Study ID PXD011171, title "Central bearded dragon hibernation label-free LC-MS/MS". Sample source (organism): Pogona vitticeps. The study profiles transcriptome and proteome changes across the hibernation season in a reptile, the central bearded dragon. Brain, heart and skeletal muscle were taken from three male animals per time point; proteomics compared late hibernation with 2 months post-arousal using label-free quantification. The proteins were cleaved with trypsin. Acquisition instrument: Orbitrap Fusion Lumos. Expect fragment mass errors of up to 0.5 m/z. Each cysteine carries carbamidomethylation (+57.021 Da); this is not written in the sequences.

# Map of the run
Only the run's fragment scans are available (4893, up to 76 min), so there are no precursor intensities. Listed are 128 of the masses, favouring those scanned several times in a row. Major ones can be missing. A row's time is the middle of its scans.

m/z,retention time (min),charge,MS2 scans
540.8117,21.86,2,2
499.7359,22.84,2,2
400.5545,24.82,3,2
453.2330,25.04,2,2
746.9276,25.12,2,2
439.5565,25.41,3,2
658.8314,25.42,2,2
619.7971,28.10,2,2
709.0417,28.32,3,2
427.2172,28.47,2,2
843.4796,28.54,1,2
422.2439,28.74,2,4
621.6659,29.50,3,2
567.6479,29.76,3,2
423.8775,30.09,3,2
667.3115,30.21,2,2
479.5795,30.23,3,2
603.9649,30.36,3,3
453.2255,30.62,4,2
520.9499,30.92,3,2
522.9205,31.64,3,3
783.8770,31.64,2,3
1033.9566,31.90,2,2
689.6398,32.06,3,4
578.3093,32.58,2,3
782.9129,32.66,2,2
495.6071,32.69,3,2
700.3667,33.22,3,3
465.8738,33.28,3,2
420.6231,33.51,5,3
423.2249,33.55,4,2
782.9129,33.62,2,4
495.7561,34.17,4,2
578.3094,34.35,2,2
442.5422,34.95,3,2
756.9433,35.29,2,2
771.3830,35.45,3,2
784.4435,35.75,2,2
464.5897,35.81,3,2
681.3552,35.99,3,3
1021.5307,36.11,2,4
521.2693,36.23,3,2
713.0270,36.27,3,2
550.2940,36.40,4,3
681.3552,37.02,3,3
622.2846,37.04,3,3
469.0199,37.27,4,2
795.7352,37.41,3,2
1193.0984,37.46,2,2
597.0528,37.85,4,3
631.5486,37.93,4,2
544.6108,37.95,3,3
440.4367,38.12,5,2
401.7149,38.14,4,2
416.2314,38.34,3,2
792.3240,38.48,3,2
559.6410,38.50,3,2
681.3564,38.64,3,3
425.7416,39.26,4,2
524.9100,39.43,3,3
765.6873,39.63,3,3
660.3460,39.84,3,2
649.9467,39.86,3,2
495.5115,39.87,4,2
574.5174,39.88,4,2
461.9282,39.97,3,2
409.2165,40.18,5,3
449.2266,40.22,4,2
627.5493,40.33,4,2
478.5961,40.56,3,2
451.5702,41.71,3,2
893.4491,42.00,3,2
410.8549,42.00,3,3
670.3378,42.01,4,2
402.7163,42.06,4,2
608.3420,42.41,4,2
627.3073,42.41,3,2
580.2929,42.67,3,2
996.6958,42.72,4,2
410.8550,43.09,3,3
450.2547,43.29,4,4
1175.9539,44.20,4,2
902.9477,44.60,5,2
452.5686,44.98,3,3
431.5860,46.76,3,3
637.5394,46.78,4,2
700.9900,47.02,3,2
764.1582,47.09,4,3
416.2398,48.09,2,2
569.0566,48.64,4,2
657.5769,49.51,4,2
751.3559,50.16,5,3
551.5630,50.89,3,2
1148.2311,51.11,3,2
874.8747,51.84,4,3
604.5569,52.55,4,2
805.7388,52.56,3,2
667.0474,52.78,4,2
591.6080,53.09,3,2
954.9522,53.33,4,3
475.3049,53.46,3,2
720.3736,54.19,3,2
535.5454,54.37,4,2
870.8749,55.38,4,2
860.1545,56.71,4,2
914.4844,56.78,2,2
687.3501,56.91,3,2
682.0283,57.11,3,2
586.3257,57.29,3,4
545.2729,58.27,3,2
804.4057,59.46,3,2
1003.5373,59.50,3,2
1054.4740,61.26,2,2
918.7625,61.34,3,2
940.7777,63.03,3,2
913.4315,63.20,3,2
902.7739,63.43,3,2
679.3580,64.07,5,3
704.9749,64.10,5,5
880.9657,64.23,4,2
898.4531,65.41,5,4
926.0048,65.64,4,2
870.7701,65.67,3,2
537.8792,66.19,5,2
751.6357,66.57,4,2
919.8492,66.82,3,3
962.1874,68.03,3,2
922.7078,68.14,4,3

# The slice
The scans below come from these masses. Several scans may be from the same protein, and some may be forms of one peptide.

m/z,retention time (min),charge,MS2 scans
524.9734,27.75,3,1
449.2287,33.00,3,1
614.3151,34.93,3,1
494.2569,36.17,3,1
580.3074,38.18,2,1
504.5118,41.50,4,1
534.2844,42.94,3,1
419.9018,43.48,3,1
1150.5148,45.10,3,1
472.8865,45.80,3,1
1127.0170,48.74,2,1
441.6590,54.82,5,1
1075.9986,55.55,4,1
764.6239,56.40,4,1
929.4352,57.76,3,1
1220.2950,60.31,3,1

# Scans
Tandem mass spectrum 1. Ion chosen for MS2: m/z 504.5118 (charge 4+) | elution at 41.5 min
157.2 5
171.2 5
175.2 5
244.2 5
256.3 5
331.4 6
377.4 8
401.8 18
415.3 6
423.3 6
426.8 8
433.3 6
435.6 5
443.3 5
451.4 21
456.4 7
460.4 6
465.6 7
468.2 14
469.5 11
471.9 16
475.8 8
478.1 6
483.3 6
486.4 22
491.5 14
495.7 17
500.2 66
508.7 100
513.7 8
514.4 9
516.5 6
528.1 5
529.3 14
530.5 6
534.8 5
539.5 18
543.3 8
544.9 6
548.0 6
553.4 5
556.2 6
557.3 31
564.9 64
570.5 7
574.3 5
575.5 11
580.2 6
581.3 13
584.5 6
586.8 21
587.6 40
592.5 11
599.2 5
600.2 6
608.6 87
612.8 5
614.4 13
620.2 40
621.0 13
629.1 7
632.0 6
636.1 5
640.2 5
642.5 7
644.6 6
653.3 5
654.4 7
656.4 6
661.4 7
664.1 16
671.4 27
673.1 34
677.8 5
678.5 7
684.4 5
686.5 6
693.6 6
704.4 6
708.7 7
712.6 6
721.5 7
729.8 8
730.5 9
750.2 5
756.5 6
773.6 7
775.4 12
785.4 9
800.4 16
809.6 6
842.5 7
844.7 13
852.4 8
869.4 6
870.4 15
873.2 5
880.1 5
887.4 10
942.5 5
Best hit: EREAANESLNVTLQRER, probability 0.99
From: MICOS complex subunit MIC25 isoform X1 (CHCHD6, A0ABM5FJR5)
Assigned peaks: y1 = 175.2, y6++ = 401.8, b3 = 415.3, y7++ = 451.4, y3 = 460.4, b4-H2O = 468.2, b4 = 486.4, p-H2O++++ = 500.2, y8++ = 508.7, a5 = 529.3, b5 = 557.3, y9++ = 564.9, y10++ = 608.6, y11-H2O++ = 664.1, b6 = 671.4, y11++ = 673.1, y6-NH3 = 785.4, b7 = 800.4, b8 = 887.4

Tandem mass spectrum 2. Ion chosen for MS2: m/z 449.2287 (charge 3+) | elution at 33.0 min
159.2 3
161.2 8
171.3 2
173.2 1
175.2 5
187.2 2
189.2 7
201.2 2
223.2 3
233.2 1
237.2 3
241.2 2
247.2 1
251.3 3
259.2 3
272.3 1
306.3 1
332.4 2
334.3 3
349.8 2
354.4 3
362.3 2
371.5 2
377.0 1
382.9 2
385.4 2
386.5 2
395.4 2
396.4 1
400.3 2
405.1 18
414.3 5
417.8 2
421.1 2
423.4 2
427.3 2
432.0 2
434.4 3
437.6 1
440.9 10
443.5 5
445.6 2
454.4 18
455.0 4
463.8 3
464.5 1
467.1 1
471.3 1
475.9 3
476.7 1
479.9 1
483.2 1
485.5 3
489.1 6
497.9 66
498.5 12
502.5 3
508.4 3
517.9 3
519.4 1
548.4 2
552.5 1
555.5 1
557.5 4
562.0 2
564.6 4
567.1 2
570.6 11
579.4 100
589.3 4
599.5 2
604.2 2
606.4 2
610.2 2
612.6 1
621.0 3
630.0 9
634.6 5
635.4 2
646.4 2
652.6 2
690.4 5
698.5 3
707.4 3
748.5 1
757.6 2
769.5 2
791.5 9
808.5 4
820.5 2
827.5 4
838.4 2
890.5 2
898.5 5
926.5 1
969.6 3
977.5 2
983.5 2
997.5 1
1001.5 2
Best hit: STYSVTTSTSRR, probability 0.99
From: Keratin, type II cytoskeletal cochleal-like (LOC110070020, A0A6J0SEM9) (or a close relative)
Assigned peaks: a2 = 161.2, y1 = 175.2, b2 = 189.2, b3-H2O = 334.3, y6++ = 354.4, y7++ = 405.1, y8++ = 454.4, y9++ = 497.9, y10-H2O++ = 570.6, y10++ = 579.4, y5 = 606.4, y11++ = 630.0, y6 = 707.4, y7-NH3 = 791.5, y7 = 808.5, b8 = 827.5

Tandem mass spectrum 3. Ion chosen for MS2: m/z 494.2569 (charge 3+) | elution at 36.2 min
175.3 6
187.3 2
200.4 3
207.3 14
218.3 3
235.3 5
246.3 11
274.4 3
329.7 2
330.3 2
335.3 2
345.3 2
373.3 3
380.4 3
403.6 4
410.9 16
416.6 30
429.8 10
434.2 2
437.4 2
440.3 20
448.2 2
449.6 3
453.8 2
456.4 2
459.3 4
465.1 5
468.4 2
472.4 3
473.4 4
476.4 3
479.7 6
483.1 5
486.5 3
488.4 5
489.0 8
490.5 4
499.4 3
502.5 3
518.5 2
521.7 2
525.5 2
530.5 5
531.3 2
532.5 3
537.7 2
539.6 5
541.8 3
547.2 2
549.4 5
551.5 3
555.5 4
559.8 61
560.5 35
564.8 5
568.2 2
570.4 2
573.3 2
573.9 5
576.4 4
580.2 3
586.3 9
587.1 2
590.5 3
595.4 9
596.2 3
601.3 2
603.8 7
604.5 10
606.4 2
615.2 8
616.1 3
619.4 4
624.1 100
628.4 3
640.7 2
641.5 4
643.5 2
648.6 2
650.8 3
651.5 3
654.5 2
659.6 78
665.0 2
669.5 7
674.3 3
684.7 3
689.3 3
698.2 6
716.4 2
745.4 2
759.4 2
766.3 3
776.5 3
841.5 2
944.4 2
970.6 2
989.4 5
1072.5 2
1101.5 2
Best hit: YAKMEAEREVVR, probability 0.99
From: Complexin-1 (CPLX1, A0A6J0UPU5)
Assigned peaks: y3 = 373.3, y10+++ = 416.6, y7++ = 429.8, y11+++ = 440.3, y9++ = 559.8, b10-H2O++ or a5 = 595.4, b10++ = 604.5, y10-H2O++ or y10-NH3++ = 615.2, y10++ = 624.1, y11++ = 659.6

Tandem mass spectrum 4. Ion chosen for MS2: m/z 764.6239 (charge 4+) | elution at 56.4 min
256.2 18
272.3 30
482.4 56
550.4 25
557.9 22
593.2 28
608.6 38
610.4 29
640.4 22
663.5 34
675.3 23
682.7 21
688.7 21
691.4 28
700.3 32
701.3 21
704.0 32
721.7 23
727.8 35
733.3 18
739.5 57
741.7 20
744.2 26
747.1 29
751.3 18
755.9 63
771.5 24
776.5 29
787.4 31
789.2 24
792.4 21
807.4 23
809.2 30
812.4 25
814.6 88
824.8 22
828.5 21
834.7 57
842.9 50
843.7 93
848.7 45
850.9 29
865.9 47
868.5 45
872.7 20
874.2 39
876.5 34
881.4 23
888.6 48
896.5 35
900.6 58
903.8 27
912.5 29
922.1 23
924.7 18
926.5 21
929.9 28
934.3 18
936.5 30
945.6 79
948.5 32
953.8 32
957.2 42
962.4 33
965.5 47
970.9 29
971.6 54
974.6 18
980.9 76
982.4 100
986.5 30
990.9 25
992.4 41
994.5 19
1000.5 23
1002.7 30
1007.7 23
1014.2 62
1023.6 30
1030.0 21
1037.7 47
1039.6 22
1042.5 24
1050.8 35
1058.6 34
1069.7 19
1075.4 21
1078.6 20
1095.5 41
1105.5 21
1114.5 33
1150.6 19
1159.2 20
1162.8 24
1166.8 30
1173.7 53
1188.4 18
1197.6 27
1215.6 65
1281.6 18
Best hit: IRHFSQSEETPSEVFDALNEEQPLPR, probability 0.99
From: Ral GTPase-activating protein subunit alpha-1 isoform X1 (RALGAPA1, A0ABM5FAN7)
Assigned peaks: y2 = 272.3, y4 = 482.4, b9++ = 557.9, b10++ = 608.6, y5 = 610.4, y6 = 739.5, b14++ = 814.6, a7 = 828.5, y7 = 868.5, y15++ = 872.7, b16++ = 945.6, y17++ = 971.6, b17++ = 980.9, y8 = 982.4, b18++ = 1037.7, y9-NH3 = 1078.6, y9 = 1095.5, b9 = 1114.5, b20++ = 1159.2, y10 = 1166.8, b10-H2O = 1197.6, b10 = 1215.6, y11 = 1281.6

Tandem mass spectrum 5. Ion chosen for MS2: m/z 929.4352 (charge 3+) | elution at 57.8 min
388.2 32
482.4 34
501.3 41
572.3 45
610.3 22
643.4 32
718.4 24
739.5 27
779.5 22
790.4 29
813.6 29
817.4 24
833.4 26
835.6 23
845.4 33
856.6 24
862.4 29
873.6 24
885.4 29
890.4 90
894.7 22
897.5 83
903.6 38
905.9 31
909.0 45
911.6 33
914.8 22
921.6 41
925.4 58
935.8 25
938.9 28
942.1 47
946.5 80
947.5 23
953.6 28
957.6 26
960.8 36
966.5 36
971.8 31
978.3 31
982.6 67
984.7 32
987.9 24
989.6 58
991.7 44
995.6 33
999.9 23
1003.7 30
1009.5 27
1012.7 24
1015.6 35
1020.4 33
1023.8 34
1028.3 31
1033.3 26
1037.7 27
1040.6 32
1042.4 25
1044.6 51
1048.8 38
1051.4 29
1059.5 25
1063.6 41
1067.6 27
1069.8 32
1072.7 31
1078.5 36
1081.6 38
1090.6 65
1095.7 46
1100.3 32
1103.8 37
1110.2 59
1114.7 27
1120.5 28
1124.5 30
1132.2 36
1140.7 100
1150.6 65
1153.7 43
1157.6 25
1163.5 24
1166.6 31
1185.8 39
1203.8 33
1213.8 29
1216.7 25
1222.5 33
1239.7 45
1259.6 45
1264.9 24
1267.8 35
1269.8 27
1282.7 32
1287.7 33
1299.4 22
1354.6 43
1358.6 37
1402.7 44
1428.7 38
Against scan 4, this peptide measures about 269.18 Da lighter. Shared peaks include that scan's y4, y5, y6, y8, y9, y10 and y17++. Moved by the same mass: that scan's b9 to 845.4 (b7 here), b10 to 946.5 (b8 here).
Best hit: HFSQSEETPSEVFDALNEEQPLPR, probability 0.90
From: Ral GTPase-activating protein subunit alpha-1 isoform X1 (RALGAPA1, A0ABM5FAN7)
Assigned peaks: y4 = 482.4, y5 = 610.3, y6 = 739.5, a7 = 817.4, b7 = 845.4, b8 = 946.5, b8 iso1 = 947.5, y17++ = 971.8, y8 = 982.6, y9 = 1095.7, y10 = 1166.6, b11 = 1259.6, b12 = 1358.6, y12 = 1428.7

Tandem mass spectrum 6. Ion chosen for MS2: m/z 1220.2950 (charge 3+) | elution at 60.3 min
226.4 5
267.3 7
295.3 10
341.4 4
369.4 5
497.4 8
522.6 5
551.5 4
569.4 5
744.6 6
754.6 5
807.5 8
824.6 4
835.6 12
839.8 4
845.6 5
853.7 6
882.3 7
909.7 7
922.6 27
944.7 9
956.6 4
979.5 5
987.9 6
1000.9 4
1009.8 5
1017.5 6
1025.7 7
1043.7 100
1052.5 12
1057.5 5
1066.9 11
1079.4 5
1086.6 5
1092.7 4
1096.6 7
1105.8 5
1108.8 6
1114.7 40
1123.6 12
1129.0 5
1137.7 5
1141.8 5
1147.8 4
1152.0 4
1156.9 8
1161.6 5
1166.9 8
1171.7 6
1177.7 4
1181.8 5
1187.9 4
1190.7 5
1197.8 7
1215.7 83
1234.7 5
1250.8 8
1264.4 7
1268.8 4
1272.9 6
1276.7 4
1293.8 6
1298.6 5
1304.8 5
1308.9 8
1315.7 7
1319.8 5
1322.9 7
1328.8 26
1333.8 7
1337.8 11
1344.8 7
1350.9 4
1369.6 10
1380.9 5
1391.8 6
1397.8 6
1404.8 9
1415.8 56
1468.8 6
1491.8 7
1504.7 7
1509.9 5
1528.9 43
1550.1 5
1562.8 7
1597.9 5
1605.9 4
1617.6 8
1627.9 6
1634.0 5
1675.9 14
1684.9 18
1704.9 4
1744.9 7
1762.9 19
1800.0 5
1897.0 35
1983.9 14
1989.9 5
Best hit: YMMPKGVDPSKVASALSPDGVLSITAPTTGQAALER, probability 0.99
From: Heat shock protein beta-6 (HSPB6, A0A6J0VBQ9)
Assigned peaks: b2 = 295.3, y7 = 744.6, b7 = 807.5, y8 = 845.6, b8 = 922.6, y10-H2O = 1025.7, y10 = 1043.7, y11-H2O = 1096.6, y11 = 1114.7, y12-H2O = 1197.8, y12 = 1215.7, b11 = 1234.7, b26++ = 1308.9, b12-H2O = 1315.7, y13 = 1328.8, b12 = 1333.8, y28++ = 1369.6, y14-H2O = 1397.8, b13 = 1404.8, y14 = 1415.8, b14 = 1491.8, y15 = 1528.9, b15 = 1562.8, y33++ = 1617.6, y16 = 1627.9, b16 = 1675.9, y17 = 1684.9, b17-H2O = 1744.9, b17 = 1762.9, y18 = 1800.0, y19 = 1897.0, y20 = 1983.9

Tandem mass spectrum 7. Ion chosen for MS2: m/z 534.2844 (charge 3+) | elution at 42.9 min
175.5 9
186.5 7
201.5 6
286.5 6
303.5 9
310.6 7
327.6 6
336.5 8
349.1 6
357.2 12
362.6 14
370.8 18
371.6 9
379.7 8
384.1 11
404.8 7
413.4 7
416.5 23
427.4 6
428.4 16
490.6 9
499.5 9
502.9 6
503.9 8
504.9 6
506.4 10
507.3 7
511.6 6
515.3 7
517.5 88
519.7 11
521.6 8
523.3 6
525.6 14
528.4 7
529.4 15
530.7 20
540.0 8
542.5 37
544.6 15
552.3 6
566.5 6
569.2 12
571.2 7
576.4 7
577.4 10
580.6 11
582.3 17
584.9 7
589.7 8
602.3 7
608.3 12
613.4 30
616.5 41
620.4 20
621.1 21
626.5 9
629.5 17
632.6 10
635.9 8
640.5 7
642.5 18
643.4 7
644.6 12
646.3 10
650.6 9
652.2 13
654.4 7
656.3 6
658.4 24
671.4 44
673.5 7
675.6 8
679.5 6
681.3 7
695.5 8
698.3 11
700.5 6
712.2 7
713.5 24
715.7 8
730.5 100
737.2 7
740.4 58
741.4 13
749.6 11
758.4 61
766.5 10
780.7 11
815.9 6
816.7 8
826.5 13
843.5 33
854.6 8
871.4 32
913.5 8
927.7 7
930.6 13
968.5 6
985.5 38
Best hit: REAANESLNVTLQR, probability 0.99
From: MICOS complex subunit MIC25 isoform X1 (CHCHD6, A0ABM5FJR5)
Assigned peaks: y2 = 303.5, b6++ = 336.5, b3 = 357.2, y3 = 416.5, b4 = 428.4, y4-H2O = 499.5, y4 = 517.5, y9++ = 530.7, b5 = 542.5, y5 = 616.5, b6-NH3 = 654.4, y12++ = 658.4, b6 = 671.4, y6 = 730.5, b7 = 758.4, y7 = 843.5, b8 = 871.4, y8 = 930.6, b9 = 985.5

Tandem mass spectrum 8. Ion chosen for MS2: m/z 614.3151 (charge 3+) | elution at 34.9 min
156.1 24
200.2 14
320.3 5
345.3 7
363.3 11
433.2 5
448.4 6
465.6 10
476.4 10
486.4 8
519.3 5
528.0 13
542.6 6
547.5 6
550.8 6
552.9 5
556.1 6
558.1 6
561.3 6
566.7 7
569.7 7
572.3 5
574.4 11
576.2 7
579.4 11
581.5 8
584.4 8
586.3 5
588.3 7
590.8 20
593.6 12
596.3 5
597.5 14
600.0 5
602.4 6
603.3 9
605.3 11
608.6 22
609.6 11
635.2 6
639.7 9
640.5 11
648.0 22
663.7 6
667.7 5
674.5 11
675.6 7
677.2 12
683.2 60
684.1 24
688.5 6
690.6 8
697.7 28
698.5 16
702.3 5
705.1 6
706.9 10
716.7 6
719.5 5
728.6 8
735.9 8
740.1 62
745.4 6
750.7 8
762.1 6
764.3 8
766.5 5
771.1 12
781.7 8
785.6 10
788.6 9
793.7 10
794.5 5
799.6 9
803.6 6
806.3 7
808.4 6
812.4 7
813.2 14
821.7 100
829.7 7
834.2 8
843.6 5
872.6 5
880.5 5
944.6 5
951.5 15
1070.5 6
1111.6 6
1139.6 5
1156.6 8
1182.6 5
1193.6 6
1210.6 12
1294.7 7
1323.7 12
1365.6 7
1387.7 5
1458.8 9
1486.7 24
Best hit: AKYLATNQPRPDSGSVH, probability 0.99
From: Protein tweety homolog (TTYH3, A0ABM5F0A3)
Assigned peaks: y1 = 156.1, b2 = 200.2, b3-H2O = 345.3, b3 = 363.3, y9++ or b4 = 476.4, a5 = 519.3, b10++ = 572.3, y16+++ = 590.8, y11++ = 597.5, p-H2O+++ = 608.6, y12++ = 648.0, y13-H2O++ = 674.5, y13++ = 683.2, y7 = 698.5, y14++ = 740.1, b7-NH3 = 745.4, y15++ = 821.7, b16++ = 843.6, y9 = 951.5, y11 = 1193.6, y12 = 1294.7, y13 = 1365.6

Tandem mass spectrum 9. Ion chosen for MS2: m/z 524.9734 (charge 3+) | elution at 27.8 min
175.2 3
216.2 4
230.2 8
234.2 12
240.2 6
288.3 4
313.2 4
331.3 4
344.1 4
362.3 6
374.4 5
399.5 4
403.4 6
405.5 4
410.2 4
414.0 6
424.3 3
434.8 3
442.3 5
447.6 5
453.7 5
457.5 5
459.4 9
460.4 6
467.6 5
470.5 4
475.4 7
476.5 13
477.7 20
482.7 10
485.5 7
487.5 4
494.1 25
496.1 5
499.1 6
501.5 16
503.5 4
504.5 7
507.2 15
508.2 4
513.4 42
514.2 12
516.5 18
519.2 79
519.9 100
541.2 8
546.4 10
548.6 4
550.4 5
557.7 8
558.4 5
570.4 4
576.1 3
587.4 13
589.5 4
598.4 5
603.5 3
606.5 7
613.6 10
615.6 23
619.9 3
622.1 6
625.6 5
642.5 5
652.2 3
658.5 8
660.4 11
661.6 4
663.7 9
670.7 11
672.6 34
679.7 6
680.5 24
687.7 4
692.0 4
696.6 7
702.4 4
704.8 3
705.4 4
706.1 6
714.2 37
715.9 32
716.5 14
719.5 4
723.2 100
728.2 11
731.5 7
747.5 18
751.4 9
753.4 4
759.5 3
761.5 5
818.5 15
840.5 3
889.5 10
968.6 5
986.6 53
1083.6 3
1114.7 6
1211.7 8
Best hit: KTTQKPAASNALKSK, probability 0.99
From: Activator of 90 kDa heat shock protein ATPase homolog 1 (AHSA1, A0A6J0TR72)
Assigned peaks: b2 = 230.2, y2 = 234.2, b3-H2O = 313.2, b3 = 331.3, y3 = 362.3, y7++ = 374.4, b4 = 459.4, y4 = 475.4, b14+++ or y14-H2O+++ = 476.5, y14+++ = 482.7, y10++ = 494.1, p-H2O+++ = 519.2, y5 = 546.4, y11++ = 557.7, b5-NH3 = 570.4, b5 = 587.4, b12++ = 606.5, y12++ = 622.1, y6 = 660.4, y6 iso1 = 661.6, b13++ = 670.7, y13++ = 672.6, b14++ = 714.2, y14++ = 723.2, y7 = 747.5, y8 = 818.5, y9 = 889.5, y10-H2O = 968.6, y10 = 986.6, y11 = 1114.7, b12 = 1211.7

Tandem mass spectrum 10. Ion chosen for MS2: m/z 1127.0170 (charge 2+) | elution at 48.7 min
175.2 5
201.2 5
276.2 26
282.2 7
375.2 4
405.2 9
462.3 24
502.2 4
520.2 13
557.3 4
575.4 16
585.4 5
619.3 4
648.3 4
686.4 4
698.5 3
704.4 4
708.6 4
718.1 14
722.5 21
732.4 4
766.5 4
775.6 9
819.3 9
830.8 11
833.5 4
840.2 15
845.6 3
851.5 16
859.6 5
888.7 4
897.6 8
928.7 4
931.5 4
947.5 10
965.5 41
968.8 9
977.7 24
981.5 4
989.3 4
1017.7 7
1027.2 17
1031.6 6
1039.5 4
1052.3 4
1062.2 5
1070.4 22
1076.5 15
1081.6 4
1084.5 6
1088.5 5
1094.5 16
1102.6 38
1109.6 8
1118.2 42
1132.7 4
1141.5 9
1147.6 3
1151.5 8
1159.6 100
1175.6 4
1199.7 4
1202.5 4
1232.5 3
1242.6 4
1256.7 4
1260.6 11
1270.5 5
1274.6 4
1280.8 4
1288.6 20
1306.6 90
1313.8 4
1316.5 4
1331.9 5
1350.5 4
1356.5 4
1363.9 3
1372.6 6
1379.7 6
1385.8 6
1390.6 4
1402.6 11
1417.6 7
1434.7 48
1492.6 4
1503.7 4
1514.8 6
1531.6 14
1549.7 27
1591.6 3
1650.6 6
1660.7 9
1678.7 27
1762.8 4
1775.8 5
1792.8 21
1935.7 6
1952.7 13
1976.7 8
Best hit: ISVCDEDKFGHNEFIGETR, probability 0.99
From: Rabphilin-3A (RPH3A, A0A6J0UEG4)
Assigned peaks: y1 = 175.2, b2 = 201.2, y2 = 276.2, b3-H2O = 282.2, y3 = 405.2, y4 = 462.3, y5 or b5 = 575.4, b6-H2O = 686.4, y12++ = 718.1, y6 = 722.5, y13++ = 775.6, b7 = 819.3, y7-H2O = 833.5, y14++ or b14++ = 840.2, y7 = 851.5, y15++ = 897.6, b8 or y8-H2O = 947.5, y8 = 965.5, y16++ = 977.7, y17++ = 1027.2, y18++ = 1070.4, b9-H2O = 1076.5, y9-H2O = 1084.5, b9 = 1094.5, y9 = 1102.6, p-H2O++ = 1118.2, y10-H2O = 1141.5, b10 = 1151.5, y10 = 1159.6, a11 = 1260.6, b11 = 1288.6, y11 = 1306.6, b12-NH3 = 1385.8, b12 = 1402.6, y12-NH3 = 1417.6, y12 = 1434.7, a13 = 1503.7, b13-NH3 = 1514.8, b13 = 1531.6, y13 = 1549.7, b14-H2O = 1660.7, b14 = 1678.7, y15-H2O = 1775.8

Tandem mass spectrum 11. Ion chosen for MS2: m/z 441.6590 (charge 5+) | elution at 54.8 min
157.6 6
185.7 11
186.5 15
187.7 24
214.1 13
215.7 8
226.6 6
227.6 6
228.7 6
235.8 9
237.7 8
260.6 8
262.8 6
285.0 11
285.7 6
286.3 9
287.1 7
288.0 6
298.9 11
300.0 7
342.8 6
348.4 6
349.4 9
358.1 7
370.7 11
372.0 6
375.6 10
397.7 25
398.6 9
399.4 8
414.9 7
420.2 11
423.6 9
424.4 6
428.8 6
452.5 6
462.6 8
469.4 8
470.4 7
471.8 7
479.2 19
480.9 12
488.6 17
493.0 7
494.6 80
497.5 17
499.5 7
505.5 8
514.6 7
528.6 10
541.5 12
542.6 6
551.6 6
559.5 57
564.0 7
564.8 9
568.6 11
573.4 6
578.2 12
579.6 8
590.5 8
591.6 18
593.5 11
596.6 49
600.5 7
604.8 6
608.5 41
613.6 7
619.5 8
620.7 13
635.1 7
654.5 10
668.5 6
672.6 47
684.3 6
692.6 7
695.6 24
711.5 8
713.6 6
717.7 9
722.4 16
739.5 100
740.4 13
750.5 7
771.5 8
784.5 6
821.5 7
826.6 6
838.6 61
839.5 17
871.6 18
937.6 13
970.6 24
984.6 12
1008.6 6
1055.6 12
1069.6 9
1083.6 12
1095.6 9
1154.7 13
Best hit: VLALMKDPKLSAVVMNPHIK, probability 0.99
From: Oligomycin sensitivity conferral protein (ATP5PO, A0ABM5FXS5)
Assigned peaks: y7++ = 420.2, b12+++ = 423.6, y8++ = 469.4, y4 = 494.6, b5 = 528.6, y5 = 608.5, b13++ = 684.3, y13++ = 717.7, y6-NH3 = 722.4, y6 = 739.5, y6 iso1 = 740.4, b7 = 771.5, y7 = 838.6, y8 = 937.6, y9 = 1008.6, y10 = 1095.6

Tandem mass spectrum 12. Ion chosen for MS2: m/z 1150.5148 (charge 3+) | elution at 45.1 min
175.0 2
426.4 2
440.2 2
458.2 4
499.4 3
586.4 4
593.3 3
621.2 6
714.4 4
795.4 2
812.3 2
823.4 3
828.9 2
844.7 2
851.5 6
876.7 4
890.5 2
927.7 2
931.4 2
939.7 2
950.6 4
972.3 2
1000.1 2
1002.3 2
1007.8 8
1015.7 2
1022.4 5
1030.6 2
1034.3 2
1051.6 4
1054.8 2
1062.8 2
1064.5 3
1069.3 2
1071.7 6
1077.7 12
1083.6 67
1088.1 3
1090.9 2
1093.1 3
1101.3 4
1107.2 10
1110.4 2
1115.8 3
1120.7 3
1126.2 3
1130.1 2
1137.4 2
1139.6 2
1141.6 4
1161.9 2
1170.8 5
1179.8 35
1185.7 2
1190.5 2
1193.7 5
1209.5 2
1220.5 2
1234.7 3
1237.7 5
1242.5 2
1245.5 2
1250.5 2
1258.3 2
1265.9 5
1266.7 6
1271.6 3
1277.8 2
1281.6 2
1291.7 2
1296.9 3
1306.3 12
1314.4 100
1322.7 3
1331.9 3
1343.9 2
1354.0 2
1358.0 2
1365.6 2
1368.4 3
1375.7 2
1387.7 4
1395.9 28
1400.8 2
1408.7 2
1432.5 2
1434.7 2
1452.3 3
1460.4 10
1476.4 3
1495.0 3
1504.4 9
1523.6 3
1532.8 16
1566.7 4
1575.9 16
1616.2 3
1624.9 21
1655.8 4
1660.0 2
Best hit: MAPSGSEYPGDGSAESRDYVAENEVHQSPGGIR, probability 0.99
From: Rabphilin-3A (RPH3A, A0A6J0UEG4)
Assigned peaks: y5 = 499.4, y6 = 586.4, y7 = 714.4, b8 = 823.4, y8 = 851.5, y9 = 950.6, y31+++ = 1083.6, y32+++ = 1107.2, y22++ = 1179.8, y11 = 1193.7, y25++ = 1314.4, y12 = 1322.7, y13-H2O = 1375.7, y26++ = 1395.9, y27++ = 1460.4, b16 = 1523.6, y30++ = 1575.9, y15 = 1655.8

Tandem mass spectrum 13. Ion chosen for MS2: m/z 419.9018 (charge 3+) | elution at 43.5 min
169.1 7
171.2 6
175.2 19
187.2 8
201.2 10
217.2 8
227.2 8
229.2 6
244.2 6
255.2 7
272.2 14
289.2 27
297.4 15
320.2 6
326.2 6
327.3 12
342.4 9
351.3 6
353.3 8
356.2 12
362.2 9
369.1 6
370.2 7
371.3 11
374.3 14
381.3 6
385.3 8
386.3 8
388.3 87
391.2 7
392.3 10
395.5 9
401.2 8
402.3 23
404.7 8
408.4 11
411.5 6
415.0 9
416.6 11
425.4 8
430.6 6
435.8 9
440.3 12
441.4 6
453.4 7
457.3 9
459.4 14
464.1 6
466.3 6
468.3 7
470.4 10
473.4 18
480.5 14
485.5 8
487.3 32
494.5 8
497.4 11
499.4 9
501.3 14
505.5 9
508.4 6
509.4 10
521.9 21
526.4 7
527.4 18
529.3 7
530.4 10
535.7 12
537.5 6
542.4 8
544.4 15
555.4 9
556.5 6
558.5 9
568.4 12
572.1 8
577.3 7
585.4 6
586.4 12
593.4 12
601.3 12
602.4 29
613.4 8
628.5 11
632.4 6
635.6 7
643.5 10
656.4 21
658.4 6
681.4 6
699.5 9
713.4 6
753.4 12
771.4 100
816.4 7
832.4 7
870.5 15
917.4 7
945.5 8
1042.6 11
Best hit: GIRLSEDVVNR, probability 0.99
From: MICOS complex subunit MIC25 isoform X1 (CHCHD6, A0ABM5FJR5)
Assigned peaks: b2 = 171.2, y1 = 175.2, y4++ = 244.2, y2 = 289.2, b3 = 327.3, y3-H2O = 370.2, y3-NH3 = 371.3, y3 = 388.3, b8++ = 435.8, b4 = 440.3, y8++ = 466.3, b9++ = 485.5, y4 = 487.3, b5-H2O = 509.4, b5 = 527.4, b10++ = 542.4, y9++ = 544.4, y5 = 602.4, b6 = 656.4, y6-H2O = 713.4, b7-H2O = 753.4, b7 = 771.4, b8 = 870.5

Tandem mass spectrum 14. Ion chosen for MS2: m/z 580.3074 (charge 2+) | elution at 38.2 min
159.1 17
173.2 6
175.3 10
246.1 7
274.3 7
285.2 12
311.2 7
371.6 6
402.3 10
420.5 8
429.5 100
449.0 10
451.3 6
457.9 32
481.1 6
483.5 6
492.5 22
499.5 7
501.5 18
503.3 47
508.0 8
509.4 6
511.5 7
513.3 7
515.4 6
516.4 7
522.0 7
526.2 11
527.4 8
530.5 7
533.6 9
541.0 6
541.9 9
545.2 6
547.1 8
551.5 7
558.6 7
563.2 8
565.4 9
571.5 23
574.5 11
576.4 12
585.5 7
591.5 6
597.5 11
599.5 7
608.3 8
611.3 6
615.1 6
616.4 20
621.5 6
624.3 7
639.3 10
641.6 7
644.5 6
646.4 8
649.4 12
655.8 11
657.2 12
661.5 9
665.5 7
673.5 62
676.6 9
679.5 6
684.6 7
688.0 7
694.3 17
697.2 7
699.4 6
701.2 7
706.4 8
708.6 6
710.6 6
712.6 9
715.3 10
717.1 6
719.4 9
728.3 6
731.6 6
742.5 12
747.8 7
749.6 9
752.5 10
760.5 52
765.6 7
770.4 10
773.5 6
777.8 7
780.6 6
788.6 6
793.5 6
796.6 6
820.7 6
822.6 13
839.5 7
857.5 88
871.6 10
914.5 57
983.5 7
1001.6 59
Best hit: SASGPSGITQVR, probability 0.99
From: Keratin, type II cytoskeletal cochleal-like (LOC110070020, A0A6J0SEM9) (or a close relative)
Assigned peaks: b2 = 159.1, y1 = 175.3, b3 = 246.1, y2 = 274.3, b4-H2O = 285.2, y3 = 402.3, y8++ = 429.5, y9++ = 457.9, y10++ = 501.5, y4 = 503.3, b7-H2O = 526.2, p-H2O++ = 571.5, y5 = 616.4, b8-H2O = 639.3, b8 = 657.2, y6 = 673.5, y7-H2O = 742.5, y7 = 760.5, y8-H2O = 839.5, y8 = 857.5, y9 = 914.5, y10-H2O = 983.5, y10 = 1001.6

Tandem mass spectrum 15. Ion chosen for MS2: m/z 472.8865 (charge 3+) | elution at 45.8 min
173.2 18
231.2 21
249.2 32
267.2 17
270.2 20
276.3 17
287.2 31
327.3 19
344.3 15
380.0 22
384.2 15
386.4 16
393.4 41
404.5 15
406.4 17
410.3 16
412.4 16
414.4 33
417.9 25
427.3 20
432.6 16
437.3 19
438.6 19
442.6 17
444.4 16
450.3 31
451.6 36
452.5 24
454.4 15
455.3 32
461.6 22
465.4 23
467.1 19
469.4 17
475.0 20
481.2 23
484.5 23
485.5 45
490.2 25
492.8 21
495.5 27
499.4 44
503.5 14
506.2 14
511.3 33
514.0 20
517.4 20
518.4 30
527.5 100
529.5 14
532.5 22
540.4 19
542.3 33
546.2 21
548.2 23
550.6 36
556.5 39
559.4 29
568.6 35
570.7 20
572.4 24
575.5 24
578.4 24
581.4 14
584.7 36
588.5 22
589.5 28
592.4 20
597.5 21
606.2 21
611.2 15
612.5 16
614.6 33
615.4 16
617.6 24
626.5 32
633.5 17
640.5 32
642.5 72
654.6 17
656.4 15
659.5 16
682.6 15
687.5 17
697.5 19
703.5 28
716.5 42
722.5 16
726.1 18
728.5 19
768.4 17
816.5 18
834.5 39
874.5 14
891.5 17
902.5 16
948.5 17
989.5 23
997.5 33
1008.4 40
Best hit: FKKLADMYGGGDD, probability 0.99
From: Cadherin-2 (CDH2, A0A6J0UV58)
Assigned peaks: y2 = 249.2, b2 = 276.3, b7++ = 417.9, p-H2O+++ = 467.1, b8++ = 499.4, b4 = 517.4, b10++ = 556.5, b11++ = 584.7, b5 = 588.5, b12++ = 642.5, b6 = 703.5, b7 = 834.5, b8 = 997.5

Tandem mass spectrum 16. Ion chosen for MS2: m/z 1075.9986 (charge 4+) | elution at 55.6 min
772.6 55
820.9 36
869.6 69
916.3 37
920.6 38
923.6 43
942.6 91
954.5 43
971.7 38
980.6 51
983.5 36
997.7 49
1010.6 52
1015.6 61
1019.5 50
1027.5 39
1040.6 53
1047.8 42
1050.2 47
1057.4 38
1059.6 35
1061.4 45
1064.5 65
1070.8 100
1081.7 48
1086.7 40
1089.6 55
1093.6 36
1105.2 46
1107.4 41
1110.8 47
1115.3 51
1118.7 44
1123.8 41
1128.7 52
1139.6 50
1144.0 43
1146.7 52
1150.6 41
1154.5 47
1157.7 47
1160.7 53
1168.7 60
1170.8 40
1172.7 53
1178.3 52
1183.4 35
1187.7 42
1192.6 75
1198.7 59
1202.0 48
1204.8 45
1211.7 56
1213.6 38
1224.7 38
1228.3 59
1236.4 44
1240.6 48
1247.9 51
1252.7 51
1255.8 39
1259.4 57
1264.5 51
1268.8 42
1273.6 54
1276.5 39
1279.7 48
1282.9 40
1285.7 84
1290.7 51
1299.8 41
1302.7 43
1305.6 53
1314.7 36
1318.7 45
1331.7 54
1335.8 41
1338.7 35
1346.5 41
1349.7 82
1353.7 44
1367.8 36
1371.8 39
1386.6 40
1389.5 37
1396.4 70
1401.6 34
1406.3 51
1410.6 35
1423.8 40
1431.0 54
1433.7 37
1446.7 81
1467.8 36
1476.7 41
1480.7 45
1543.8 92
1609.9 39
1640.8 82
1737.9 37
Best hit: AAEAAASAYYNPGNPHNVYMPMDQPPPPPYFPPEDKKTQ, probability 0.90
From: WW domain-binding protein 2 isoform X2 (WBP2, A0A6J0UNA0)
Assigned peaks: y8 = 942.6, y9 = 1089.6, y19++ = 1105.2, y20++ = 1170.8, y10 = 1252.7, b24++ = 1282.9, y11 = 1349.7, y12 = 1446.7, b28++ = 1476.7, y13 = 1543.8, y28++ = 1609.9, y14 = 1640.8, y15 = 1737.9

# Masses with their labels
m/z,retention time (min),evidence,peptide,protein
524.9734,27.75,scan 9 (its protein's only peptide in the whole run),KTTQKPAASNALKSK,AHSA1 (rests on one peptide)
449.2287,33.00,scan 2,STYSVTTSTSRR,"Keratin, type II cytoskeletal cochleal-like (A0A6J0SEM9) (or a close relative)"
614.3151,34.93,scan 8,AKYLATNQPRPDSGSVH,TTYH3
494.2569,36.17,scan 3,YAKMEAEREVVR,CPLX1
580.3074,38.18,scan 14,SASGPSGITQVR,"Keratin, type II cytoskeletal cochleal-like (A0A6J0SEM9) (or a close relative)"
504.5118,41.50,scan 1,EREAANESLNVTLQRER,CHCHD6
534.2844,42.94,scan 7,REAANESLNVTLQR,CHCHD6
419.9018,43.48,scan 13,GIRLSEDVVNR,CHCHD6
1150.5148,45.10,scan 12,MAPSGSEYPGDGSAESRDYVAENEVHQSPGGIR,RPH3A
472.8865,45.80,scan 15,FKKLADMYGGGDD,CDH2
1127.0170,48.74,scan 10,ISVCDEDKFGHNEFIGETR,RPH3A
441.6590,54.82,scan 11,VLALMKDPKLSAVVMNPHIK,ATP5PO
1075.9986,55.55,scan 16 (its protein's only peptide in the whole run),AAEAAASAYYNPGNPHNVYMPMDQPPPPPYFPPEDKKTQ,WBP2 (rests on one peptide)
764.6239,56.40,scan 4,IRHFSQSEETPSEVFDALNEEQPLPR,RALGAPA1
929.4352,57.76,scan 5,HFSQSEETPSEVFDALNEEQPLPR,RALGAPA1
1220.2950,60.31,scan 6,YMMPKGVDPSKVASALSPDGVLSITAPTTGQAALER,HSPB6

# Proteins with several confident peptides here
- Scans 1, 7 and 13: 3 peptides of MICOS complex subunit MIC25 isoform X1 (CHCHD6, A0ABM5FJR5). These scans cover residues 72-82 and 158-174 of its 332 residues.
- Scans 2 and 14: 2 peptides of Keratin, type II cytoskeletal cochleal-like (LOC110070020, A0A6J0SEM9). These scans cover residues 10-21 and 478-489 of its 493 residues.
- Scans 4 and 5: 2 peptides of Ral GTPase-activating protein subunit alpha-1 isoform X1 (RALGAPA1, A0ABM5FAN7). These scans cover residues 814-839 of its 2599 residues.
- Scans 10 and 12: 2 peptides of Rabphilin-3A (RPH3A, A0A6J0UEG4). These scans cover residues 235-267 and 466-484 of its 679 residues.